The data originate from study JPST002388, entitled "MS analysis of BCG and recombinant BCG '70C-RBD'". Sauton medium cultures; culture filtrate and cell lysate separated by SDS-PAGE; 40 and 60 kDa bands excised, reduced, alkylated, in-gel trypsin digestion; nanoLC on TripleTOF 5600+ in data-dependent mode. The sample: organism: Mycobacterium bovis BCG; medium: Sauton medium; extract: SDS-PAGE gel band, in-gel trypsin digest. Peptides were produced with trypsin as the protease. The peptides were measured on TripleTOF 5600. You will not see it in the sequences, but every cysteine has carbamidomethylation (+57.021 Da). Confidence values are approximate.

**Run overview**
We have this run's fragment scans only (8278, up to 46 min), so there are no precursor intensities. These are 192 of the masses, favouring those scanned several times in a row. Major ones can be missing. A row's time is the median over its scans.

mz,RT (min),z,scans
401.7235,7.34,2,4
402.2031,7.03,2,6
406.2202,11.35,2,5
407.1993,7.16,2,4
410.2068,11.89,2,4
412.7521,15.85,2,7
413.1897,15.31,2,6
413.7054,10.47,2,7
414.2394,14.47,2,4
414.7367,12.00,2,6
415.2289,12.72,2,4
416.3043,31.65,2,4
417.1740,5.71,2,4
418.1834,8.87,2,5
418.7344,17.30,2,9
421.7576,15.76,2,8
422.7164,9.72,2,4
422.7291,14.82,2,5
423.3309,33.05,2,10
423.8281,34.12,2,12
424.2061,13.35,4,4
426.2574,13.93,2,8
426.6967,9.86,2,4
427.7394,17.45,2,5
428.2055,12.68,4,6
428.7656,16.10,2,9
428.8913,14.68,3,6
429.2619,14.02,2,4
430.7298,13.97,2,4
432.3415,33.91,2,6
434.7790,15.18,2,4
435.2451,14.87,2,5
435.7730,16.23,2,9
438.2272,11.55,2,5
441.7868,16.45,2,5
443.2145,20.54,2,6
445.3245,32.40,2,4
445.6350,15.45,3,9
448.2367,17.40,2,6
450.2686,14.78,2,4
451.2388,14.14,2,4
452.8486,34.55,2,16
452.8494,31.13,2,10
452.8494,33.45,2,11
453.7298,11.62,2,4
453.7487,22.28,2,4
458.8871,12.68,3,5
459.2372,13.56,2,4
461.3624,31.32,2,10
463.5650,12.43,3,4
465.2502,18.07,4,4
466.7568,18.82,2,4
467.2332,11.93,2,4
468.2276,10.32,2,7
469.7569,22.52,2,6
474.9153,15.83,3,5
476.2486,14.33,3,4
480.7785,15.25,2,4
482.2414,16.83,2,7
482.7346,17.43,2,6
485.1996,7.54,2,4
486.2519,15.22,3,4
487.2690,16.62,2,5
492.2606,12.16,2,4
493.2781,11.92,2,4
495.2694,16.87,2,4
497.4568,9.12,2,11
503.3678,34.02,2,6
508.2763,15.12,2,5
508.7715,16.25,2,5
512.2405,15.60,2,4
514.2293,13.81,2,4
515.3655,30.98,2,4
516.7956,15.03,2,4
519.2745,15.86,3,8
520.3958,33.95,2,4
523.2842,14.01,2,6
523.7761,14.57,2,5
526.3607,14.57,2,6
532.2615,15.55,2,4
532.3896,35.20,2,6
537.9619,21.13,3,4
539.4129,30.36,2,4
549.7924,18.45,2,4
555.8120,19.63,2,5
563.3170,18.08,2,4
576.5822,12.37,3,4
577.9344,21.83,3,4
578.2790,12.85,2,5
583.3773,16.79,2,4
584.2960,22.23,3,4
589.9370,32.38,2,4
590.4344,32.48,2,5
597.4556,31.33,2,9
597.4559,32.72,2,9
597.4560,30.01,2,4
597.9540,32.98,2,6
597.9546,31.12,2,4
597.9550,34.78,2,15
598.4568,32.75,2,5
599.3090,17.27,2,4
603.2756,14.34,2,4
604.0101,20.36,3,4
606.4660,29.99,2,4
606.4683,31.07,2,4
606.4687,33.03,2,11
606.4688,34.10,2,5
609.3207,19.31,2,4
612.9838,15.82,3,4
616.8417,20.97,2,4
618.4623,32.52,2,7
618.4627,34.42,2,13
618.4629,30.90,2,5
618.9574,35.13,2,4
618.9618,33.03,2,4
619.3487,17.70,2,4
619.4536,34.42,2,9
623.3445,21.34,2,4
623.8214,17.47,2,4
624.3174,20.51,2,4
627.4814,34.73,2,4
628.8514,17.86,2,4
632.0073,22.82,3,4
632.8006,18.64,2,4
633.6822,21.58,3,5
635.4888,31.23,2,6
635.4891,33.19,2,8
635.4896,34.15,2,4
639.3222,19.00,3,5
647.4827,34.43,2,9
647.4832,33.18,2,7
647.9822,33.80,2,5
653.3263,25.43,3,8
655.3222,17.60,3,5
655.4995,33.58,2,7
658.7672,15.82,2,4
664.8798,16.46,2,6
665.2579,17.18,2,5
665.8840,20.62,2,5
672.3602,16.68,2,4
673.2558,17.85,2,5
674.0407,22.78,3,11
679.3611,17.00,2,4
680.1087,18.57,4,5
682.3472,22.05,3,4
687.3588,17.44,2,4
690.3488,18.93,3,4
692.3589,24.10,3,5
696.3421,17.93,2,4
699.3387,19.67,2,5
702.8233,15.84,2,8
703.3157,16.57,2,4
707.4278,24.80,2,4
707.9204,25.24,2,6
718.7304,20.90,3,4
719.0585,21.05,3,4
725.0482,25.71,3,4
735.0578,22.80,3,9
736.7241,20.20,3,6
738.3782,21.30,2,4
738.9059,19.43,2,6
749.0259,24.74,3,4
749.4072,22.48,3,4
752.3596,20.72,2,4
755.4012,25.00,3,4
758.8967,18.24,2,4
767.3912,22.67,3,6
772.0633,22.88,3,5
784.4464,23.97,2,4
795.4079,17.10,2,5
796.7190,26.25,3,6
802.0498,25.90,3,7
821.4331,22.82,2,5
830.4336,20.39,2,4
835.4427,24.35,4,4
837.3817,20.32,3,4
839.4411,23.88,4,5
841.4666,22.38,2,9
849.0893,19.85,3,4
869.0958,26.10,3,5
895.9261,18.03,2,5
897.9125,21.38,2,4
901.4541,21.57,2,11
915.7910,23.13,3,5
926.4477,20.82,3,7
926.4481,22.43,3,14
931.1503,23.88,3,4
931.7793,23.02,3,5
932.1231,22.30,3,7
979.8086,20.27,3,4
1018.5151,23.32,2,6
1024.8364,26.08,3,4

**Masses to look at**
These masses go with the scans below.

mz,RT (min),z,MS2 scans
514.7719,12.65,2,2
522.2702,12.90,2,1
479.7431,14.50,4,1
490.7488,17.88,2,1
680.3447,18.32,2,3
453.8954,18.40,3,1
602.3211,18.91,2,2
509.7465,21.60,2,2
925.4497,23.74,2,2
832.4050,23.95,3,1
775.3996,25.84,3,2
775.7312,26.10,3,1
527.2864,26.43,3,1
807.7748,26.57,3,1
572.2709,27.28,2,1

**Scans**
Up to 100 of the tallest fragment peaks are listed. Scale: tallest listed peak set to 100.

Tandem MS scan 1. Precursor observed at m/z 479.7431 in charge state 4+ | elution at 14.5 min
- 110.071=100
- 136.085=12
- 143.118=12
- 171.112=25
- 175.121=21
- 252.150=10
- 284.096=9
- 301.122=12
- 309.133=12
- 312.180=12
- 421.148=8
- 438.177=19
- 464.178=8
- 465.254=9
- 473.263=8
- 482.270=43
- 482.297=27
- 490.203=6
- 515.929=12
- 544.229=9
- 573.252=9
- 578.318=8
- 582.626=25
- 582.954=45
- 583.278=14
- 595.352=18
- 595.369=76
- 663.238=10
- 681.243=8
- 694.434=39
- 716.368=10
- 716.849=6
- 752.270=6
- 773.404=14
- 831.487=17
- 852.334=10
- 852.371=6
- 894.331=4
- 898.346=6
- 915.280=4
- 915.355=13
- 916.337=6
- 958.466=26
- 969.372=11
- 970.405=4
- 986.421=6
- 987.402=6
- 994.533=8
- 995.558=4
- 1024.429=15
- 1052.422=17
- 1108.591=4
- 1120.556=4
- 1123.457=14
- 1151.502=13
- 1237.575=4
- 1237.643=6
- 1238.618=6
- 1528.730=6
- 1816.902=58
Annotation: {"175.121": "y1", "312.180": "y2", "482.270": "y4", "595.369": "y5", "694.434": "y6", "831.487": "y7", "994.533": "y8", "1108.591": "y9", "1237.643": "y10", "716.368": "y12²⁺", "773.404": "y13²⁺", "515.929": "y13³⁺", "582.626": "y15³⁺", "1816.902": "y16", "171.112": "b2", "465.254": "y4-NH3", "578.318": "y5-NH3", "1528.730": "y13-NH3", "143.118": "a2", "309.133": "int(NGH)", "438.177": "int(ENGH)", "110.071": "immonium H", "582.954": "y15³⁺ M+1", "583.278": "y15³⁺ M+2"}
Leading candidate: VAAENGHENYHVLGLHR 99%

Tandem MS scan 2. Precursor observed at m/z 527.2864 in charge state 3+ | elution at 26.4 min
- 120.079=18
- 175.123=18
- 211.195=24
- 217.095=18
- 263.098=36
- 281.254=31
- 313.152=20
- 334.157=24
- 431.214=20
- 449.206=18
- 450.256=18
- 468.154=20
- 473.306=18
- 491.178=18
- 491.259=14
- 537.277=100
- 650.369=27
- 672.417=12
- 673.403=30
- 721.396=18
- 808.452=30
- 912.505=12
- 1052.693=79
Annotation: {"175.123": "y1", "450.256": "y4", "537.277": "y5", "650.369": "y6", "721.396": "y7", "808.452": "y8", "263.098": "b2", "449.206": "b4", "912.505": "b9-H2O", "120.079": "immonium F"}
Leading candidate: FDVSLPLSAISGFAR 99%

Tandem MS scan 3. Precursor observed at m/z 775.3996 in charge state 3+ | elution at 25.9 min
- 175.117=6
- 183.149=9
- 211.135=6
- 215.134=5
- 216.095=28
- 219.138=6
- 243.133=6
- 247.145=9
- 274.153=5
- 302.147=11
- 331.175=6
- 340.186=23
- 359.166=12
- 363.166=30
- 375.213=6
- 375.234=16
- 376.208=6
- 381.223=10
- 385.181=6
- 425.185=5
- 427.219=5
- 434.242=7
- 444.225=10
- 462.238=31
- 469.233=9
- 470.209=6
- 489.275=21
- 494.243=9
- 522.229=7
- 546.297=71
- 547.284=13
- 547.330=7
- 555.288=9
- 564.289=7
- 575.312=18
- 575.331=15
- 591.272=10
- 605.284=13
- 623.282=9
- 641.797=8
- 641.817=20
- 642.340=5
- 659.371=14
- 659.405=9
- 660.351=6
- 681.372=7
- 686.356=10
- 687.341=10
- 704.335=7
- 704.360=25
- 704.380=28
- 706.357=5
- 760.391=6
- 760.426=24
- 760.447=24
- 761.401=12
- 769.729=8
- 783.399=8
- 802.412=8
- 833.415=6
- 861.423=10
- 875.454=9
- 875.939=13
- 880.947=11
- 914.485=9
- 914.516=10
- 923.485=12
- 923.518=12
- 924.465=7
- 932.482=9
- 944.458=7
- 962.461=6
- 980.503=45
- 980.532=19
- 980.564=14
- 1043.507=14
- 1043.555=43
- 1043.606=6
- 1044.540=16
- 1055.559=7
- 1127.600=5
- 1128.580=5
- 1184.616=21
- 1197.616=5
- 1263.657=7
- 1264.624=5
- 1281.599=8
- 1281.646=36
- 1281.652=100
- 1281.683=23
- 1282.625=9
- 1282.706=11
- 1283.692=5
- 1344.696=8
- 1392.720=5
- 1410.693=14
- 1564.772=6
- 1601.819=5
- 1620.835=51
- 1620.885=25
Annotation: {"175.117": "y1", "375.234": "y3", "489.275": "y4", "546.297": "y5", "659.371": "y6", "760.426": "y7", "923.485": "y8", "980.503": "y9", "1127.600": "y10", "564.289": "y10²⁺", "1184.616": "y11", "1281.652": "y12", "1410.693": "y13", "1620.835": "y15", "875.454": "y16²⁺", "216.095": "b2", "363.166": "b3", "462.238": "b4", "575.312": "b5", "704.360": "b6", "914.485": "b8", "1043.555": "b9", "1197.616": "b11", "1344.696": "b12", "1564.772": "b14", "642.340": "y6-NH3", "555.288": "y10-H2O²⁺", "1263.657": "y12-H2O", "1264.624": "y12-NH3", "1392.720": "y13-H2O", "802.412": "y15-NH3²⁺", "444.225": "b4-H2O", "686.356": "b6-H2O", "687.341": "b6-NH3", "783.399": "b7-H2O", "434.242": "a4", "769.729": "p-NH3³⁺", "215.134": "int(TL)", "243.133": "int(IE)", "247.145": "int(FV)", "302.147": "int(PGF)", "340.186": "int(IEP)", "359.166": "int(PGFG)", "425.185": "int(GFGY)", "469.233": "int(EPLE)", "522.229": "int(PGFGY)", "623.282": "int(PGFGYT)", "1044.540": "b9 M+1"}
Leading candidate: SQFVIEPLEPGFGYTLGNSLR 99%

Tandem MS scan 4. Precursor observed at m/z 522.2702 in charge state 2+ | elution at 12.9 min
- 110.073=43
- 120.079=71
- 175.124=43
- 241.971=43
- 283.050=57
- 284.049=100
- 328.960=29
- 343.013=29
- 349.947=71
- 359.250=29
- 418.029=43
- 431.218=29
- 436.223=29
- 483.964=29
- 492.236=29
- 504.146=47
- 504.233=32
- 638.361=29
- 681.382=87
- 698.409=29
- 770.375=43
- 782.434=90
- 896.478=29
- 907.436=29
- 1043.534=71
Annotation: no ion series assigned
Leading candidate: no peptide assigned

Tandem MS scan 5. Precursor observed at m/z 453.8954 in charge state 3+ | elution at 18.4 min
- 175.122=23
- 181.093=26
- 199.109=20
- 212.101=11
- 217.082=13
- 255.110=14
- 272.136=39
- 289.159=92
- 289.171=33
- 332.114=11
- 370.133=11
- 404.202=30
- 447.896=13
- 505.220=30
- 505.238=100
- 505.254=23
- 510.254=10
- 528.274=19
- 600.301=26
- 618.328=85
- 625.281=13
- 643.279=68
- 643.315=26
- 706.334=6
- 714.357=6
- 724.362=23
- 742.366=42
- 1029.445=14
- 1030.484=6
Annotation: {"175.122": "y1", "289.159": "y2", "404.202": "y3", "505.238": "y4", "618.328": "y5", "199.109": "b2", "528.274": "b5", "643.279": "b6", "742.366": "b7", "272.136": "y2-NH3", "600.301": "y5-H2O", "1030.484": "y9-H2O", "181.093": "b2-H2O", "510.254": "b5-H2O", "625.281": "b6-H2O", "724.362": "b7-H2O", "447.896": "p-H2O³⁺", "217.082": "int(SE)", "332.114": "int(SED)"}
Leading candidate: PTLSEDVLTDNR 99%

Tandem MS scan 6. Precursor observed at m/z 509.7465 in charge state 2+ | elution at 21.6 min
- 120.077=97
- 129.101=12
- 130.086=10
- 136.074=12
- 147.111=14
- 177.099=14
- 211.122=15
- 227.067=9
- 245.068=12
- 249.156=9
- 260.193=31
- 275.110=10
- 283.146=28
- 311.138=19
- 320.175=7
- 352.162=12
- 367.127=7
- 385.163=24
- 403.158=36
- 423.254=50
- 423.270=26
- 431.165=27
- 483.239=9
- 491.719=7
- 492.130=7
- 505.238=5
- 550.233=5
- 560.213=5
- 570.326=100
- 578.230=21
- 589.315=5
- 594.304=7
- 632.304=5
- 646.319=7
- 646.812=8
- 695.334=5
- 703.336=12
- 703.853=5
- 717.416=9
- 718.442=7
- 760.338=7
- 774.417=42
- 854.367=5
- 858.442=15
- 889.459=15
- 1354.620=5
Annotation: {"147.111": "y1", "260.193": "y2", "423.254": "y3", "570.326": "y4", "717.416": "y5", "774.417": "y6", "889.459": "y7", "245.068": "b2", "129.101": "y1-H2O", "130.086": "y1-NH3", "227.067": "b2-H2O", "431.165": "b4-H2O", "578.230": "b5-H2O", "854.367": "b7-H2O", "283.146": "int(FY-CO)", "311.138": "int(FY)", "352.162": "int(GFF)", "136.074": "immonium Y"}
Leading candidate: EDGFFYIK 99%

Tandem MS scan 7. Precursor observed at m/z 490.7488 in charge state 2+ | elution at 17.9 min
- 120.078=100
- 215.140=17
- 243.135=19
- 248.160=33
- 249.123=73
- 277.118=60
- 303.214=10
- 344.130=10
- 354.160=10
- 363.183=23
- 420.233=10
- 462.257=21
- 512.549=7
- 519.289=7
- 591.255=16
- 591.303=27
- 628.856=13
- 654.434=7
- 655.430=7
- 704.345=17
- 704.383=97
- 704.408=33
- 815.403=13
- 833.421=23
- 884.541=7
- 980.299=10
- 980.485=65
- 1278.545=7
Annotation: {"248.160": "y2", "363.183": "y3", "462.257": "y4", "591.303": "y5", "704.383": "y6", "833.421": "y7", "277.118": "b2", "815.403": "y7-H2O", "249.123": "a2", "980.485": "p", "215.140": "int(EI-CO)", "243.135": "int(EI)", "120.078": "immonium F"}
Leading candidate: FEIEVDTK 99%

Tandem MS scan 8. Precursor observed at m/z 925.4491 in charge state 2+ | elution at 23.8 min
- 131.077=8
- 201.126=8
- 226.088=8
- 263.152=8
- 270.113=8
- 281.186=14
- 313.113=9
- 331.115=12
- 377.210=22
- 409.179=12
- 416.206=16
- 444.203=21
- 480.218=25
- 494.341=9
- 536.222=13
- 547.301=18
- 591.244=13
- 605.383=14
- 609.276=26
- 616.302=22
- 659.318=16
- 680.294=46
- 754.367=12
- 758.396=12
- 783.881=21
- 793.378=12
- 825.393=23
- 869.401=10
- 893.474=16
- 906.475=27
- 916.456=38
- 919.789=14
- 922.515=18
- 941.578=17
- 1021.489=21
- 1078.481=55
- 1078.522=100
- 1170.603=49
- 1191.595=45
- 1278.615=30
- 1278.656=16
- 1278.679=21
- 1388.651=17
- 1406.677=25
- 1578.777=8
Annotation: {"409.179": "y3", "480.218": "y4", "609.276": "y5", "680.294": "y6", "793.378": "y7", "906.475": "y8", "1021.489": "y9", "1078.522": "y10", "1191.595": "y11", "1278.615": "y12", "1406.677": "y13", "1578.777": "y15", "825.393": "y16²⁺", "201.126": "b2", "444.203": "b5", "659.318": "b7", "1170.603": "b12", "591.244": "y5-H2O", "616.302": "y6-CH4SO", "1388.651": "y13-H2O", "754.367": "b8-H2O", "916.456": "p-H2O²⁺"}
Leading candidate: ISAGDQSIGDLIAEAM[+15.9949]DK 99%

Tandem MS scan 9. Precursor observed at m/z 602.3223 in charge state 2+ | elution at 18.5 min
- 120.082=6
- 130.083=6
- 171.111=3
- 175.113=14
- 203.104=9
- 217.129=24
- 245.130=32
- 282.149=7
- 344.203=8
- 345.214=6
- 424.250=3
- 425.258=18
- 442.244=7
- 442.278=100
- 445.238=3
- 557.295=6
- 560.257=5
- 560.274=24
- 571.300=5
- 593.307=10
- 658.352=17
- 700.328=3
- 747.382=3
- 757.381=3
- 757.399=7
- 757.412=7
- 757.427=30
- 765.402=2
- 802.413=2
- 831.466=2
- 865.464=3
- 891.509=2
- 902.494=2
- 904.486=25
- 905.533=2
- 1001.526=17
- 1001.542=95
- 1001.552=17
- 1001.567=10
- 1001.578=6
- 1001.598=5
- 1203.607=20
Annotation: {"175.113": "y1", "345.214": "y3", "442.278": "y4", "557.295": "y5", "658.352": "y6", "757.427": "y7", "904.486": "y8", "1001.542": "y9", "203.104": "b2", "425.258": "y4-NH3", "282.149": "b3-H2O", "593.307": "p-H2O²⁺", "171.111": "int(GL)", "245.130": "int(PF)", "445.238": "int(TPFV)", "560.274": "int(PFVTD)", "120.082": "immonium F"}
Leading candidate: TTPFVTDPGLR 99%

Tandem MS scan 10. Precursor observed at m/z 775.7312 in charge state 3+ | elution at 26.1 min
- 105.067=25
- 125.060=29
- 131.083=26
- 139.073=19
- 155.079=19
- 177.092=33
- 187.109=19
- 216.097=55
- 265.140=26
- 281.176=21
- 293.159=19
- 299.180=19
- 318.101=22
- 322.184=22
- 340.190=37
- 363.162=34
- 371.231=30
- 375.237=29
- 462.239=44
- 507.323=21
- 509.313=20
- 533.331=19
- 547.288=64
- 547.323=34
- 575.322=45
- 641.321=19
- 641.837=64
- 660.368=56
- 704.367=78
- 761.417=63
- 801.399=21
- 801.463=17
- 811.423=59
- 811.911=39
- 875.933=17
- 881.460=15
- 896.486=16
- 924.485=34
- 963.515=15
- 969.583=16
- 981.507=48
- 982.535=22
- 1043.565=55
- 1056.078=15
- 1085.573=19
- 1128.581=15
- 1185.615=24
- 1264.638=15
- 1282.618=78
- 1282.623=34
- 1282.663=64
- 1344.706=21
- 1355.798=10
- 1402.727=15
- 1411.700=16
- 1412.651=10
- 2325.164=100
Compared with scan 3, this peptide measures about 0.99 Da heavier. Recurring here: scan 3's b2, b3, b4, b5, b6, b9, b12 and y3. Moved by the same mass: scan 3's y5 to 547.288, y6 to 660.368, y7 to 761.417, y8 to 924.485, y9 to 981.507.
Annotation: {"375.237": "y3", "547.288": "y5", "660.368": "y6", "761.417": "y7", "924.485": "y8", "981.507": "y9", "1128.581": "y10", "1185.615": "y11", "1282.623": "y12", "641.837": "y12²⁺", "1411.700": "y13", "811.423": "y15²⁺", "875.933": "y16²⁺", "216.097": "b2", "363.162": "b3", "462.239": "b4", "575.322": "b5", "704.367": "b6", "801.399": "b7", "1043.565": "b9", "1344.706": "b12", "265.140": "y5-H2O²⁺", "322.184": "y6-NH3²⁺", "963.515": "y9-H2O", "1264.638": "y12-H2O", "896.486": "b8-H2O", "547.323": "a5", "2325.164": "p", "340.190": "int(IEP)", "811.911": "y15²⁺ M+1"}
Leading candidate: SQFVIEPLEPGFGYTLGN[+0.9840]SLR 98%

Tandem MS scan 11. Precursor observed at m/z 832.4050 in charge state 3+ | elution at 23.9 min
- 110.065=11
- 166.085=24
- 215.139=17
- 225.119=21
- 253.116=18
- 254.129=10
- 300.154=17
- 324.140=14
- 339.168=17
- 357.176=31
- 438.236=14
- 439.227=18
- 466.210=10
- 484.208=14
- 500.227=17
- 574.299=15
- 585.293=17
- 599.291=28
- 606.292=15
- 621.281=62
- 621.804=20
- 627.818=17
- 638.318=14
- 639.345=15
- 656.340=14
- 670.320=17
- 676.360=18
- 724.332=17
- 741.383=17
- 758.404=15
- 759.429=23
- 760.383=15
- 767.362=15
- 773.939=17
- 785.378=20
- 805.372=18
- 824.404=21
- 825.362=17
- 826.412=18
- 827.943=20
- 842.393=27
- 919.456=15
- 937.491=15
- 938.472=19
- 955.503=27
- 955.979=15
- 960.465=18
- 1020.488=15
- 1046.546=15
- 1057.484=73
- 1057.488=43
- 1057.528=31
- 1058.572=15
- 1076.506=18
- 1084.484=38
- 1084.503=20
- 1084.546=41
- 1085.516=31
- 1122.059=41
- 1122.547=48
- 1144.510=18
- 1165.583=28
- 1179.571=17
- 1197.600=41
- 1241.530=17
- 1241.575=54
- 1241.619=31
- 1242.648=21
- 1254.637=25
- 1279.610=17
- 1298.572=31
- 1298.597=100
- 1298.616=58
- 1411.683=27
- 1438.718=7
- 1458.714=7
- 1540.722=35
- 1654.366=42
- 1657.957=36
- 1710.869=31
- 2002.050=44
Annotation: {"166.085": "y1", "253.116": "y2", "574.299": "y5", "760.383": "y7", "960.465": "y9", "1057.488": "y10", "1144.510": "y11", "1241.575": "y12", "621.281": "y12²⁺", "1298.597": "y13", "1411.683": "y14", "1540.722": "y15", "1710.869": "y17", "955.979": "y19²⁺", "1020.488": "y20²⁺", "357.176": "b3", "585.293": "b5", "656.340": "b6", "785.378": "b7", "842.393": "b8", "955.503": "b9", "1084.503": "b10", "1197.600": "b11", "1254.637": "b12", "1438.718": "b14", "1122.059": "b22²⁺", "1165.583": "b23²⁺", "225.119": "b2-H2O", "339.168": "b3-H2O", "438.236": "b4-H2O", "439.227": "b4-NH3", "638.318": "b6-H2O", "767.362": "b7-H2O", "824.404": "b8-H2O", "825.362": "b8-NH3", "937.491": "b9-H2O", "938.472": "b9-NH3", "1179.571": "b11-H2O", "215.139": "a2", "826.412": "p-H2O³⁺", "300.154": "int(VEA)", "484.208": "int(PAEAD)", "1122.547": "b22²⁺ M+1"}
Leading candidate: ELNVEAEGIEIGPSPAEADHIASF 99%

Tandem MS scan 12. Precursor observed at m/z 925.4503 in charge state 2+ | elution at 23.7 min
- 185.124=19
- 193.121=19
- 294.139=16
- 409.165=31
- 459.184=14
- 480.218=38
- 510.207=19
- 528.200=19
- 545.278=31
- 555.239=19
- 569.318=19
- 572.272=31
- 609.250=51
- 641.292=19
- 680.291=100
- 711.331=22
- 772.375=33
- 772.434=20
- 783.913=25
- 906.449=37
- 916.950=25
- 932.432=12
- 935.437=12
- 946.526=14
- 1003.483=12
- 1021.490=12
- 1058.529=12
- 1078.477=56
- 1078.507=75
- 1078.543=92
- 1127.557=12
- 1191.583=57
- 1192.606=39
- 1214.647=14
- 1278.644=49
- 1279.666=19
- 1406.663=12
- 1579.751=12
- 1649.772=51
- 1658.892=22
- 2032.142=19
Same precursor as scan 8 and at about the same time. The peaks in common include scan 8's y4, y6, y9, y10, y11, y12 and y13.
Annotation: {"409.165": "y3", "480.218": "y4", "609.250": "y5", "680.291": "y6", "906.449": "y8", "1021.490": "y9", "1078.507": "y10", "1191.583": "y11", "1278.644": "y12", "1406.663": "y13", "1649.772": "y16", "572.272": "b6", "772.375": "b8", "1003.483": "y9-H2O", "555.239": "b6-NH3", "641.292": "b7-H2O", "916.950": "p-NH3²⁺", "185.124": "int(IA)", "1192.606": "y11 M+1", "1279.666": "y12 M+1"}
Leading candidate: ISAGDQSIGDLIAEAM[+15.9949]DK 99%

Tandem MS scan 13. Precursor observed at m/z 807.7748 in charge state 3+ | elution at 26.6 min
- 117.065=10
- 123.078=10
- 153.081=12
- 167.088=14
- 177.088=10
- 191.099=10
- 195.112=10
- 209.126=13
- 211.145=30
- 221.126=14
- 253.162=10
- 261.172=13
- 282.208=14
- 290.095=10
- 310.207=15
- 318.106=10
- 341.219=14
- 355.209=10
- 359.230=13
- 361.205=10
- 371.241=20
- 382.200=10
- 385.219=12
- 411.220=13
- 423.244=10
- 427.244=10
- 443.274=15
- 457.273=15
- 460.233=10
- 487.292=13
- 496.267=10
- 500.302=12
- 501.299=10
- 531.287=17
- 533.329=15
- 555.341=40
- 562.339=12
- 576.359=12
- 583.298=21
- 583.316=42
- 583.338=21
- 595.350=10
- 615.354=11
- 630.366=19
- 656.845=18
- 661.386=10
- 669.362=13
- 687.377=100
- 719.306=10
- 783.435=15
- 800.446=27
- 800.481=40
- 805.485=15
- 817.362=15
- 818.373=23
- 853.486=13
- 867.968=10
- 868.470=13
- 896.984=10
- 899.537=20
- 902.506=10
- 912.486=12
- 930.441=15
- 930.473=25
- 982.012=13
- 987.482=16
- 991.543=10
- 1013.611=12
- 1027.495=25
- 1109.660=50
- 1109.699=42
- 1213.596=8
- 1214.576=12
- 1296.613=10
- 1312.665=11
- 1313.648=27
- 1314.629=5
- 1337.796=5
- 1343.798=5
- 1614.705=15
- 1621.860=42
Annotation: {"531.287": "y5", "630.366": "y6", "687.377": "y7", "800.446": "y8", "899.537": "y9", "1109.660": "y11", "555.341": "y11²⁺", "1337.796": "y13", "817.362": "b8", "930.473": "b9", "987.482": "b10", "1213.596": "b12", "1312.665": "b13", "1621.860": "b16", "669.362": "y7-H2O", "783.435": "y8-NH3", "912.486": "b9-H2O", "341.219": "int(LGVA)"}
Leading candidate: EVGADM[+15.9949]VVIGPEVPLVLGVADAVR 90%

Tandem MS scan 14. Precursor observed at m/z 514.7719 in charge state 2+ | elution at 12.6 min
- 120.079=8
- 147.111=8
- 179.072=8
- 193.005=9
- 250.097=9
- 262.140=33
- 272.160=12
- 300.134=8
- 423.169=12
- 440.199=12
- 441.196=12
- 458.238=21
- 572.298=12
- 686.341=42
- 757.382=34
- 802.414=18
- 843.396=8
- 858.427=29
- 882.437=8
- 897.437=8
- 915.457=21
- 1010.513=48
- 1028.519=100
Annotation: {"147.111": "y1", "262.140": "y2", "572.298": "y5", "686.341": "y6", "757.382": "y7", "858.427": "y8", "915.457": "y9", "458.238": "y9²⁺", "272.160": "b3", "882.437": "b9", "897.437": "y9-H2O", "440.199": "b5-NH3", "300.134": "int(ANN)"}
Leading candidate: LGTANNPVDK 99%

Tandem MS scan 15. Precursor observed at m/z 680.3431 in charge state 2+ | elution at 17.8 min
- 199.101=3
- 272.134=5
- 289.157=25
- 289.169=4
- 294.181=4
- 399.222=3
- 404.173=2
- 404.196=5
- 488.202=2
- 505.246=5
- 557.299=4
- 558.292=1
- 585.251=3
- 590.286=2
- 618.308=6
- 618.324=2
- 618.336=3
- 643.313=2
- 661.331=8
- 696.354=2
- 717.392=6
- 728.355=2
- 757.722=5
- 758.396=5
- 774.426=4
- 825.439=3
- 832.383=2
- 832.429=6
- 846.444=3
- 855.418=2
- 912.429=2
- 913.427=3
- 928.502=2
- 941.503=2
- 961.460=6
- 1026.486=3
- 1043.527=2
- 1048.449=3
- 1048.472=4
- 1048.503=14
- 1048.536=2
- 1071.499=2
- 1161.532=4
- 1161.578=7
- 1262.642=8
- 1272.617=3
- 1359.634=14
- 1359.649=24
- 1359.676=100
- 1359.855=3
The same neutral mass as scan 5, at another charge. Shared peaks include scan 5's y2, y3, y4 and y5.
Annotation: {"289.157": "y2", "404.196": "y3", "505.246": "y4", "618.324": "y5", "717.392": "y6", "832.429": "y7", "961.460": "y8", "1048.503": "y9", "1161.578": "y10", "1262.642": "y11", "199.101": "b2", "399.222": "b4", "643.313": "b6", "855.418": "b8", "1071.499": "b10", "272.134": "y2-NH3", "488.202": "y4-NH3", "294.181": "b3-H2O", "1043.527": "a10", "1359.676": "p"}
Leading candidate: PTLSEDVLTDNR 99%

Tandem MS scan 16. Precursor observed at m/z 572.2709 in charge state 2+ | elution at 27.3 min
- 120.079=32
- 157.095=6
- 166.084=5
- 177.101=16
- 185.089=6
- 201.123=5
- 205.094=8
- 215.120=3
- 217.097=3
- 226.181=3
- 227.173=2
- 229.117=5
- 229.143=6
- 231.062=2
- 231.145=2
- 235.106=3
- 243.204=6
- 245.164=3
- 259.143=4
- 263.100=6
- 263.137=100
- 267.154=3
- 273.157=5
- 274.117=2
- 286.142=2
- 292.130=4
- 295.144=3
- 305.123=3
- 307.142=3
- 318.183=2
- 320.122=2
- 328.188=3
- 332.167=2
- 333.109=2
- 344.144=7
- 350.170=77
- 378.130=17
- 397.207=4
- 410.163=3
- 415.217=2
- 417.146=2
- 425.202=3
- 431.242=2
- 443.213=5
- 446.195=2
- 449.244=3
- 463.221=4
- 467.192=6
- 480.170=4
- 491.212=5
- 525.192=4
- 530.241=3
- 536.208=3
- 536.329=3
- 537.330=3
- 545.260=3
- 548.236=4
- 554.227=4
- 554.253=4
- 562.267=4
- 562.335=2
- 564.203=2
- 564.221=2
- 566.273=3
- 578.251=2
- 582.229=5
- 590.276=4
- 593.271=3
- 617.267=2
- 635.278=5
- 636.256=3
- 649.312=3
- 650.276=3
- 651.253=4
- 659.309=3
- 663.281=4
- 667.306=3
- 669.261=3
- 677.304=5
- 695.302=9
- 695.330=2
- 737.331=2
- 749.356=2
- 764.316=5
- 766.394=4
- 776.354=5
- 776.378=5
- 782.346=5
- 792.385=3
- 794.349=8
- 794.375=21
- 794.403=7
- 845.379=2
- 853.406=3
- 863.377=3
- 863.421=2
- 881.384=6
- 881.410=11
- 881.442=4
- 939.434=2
Annotation: {"166.084": "y1", "263.137": "y2", "350.170": "y3", "449.244": "y4", "562.335": "y5", "792.385": "y7", "939.434": "y8", "205.094": "b2", "467.192": "b4", "582.229": "b5", "695.302": "b6", "794.375": "b7", "881.410": "b8", "332.167": "y3-H2O", "431.242": "y4-H2O", "564.203": "b5-H2O", "677.304": "b6-H2O", "776.354": "b7-H2O", "863.377": "b8-H2O", "177.101": "a2", "554.227": "a5", "667.306": "a6", "853.406": "a8", "157.095": "int(SP-CO)", "185.089": "int(SP)", "201.123": "int(DL-CO)", "229.117": "int(DL)", "231.062": "int(DD)", "235.106": "int(FD-CO)", "263.100": "int(FD)", "267.154": "int(FF-CO)", "295.144": "int(FF)", "328.188": "int(DLV)", "344.144": "int(DDL)", "378.130": "int(FDD)", "415.217": "int(DLVS)", "443.213": "int(DDLV)", "491.212": "int(FDDL)", "525.192": "int(FFDD)", "120.079": "immonium F"}
Leading candidate: GFFDDLVSPF 99%

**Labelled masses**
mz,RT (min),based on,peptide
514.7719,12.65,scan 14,LGTANNPVDK
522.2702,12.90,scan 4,unknown
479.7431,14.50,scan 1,VAAENGHENYHVLGLHR
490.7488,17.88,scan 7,FEIEVDTK
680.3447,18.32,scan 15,PTLSEDVLTDNR
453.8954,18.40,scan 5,PTLSEDVLTDNR
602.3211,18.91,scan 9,TTPFVTDPGLR
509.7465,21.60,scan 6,EDGFFYIK
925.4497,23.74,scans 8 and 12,ISAGDQSIGDLIAEAM[+15.9949]DK
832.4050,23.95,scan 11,ELNVEAEGIEIGPSPAEADHIASF
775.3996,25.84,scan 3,SQFVIEPLEPGFGYTLGNSLR
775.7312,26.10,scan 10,SQFVIEPLEPGFGYTLGN[+0.9840]SLR
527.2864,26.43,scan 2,FDVSLPLSAISGFAR
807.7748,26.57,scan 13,EVGADM[+15.9949]VVIGPEVPLVLGVADAVR
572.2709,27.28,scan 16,GFFDDLVSPF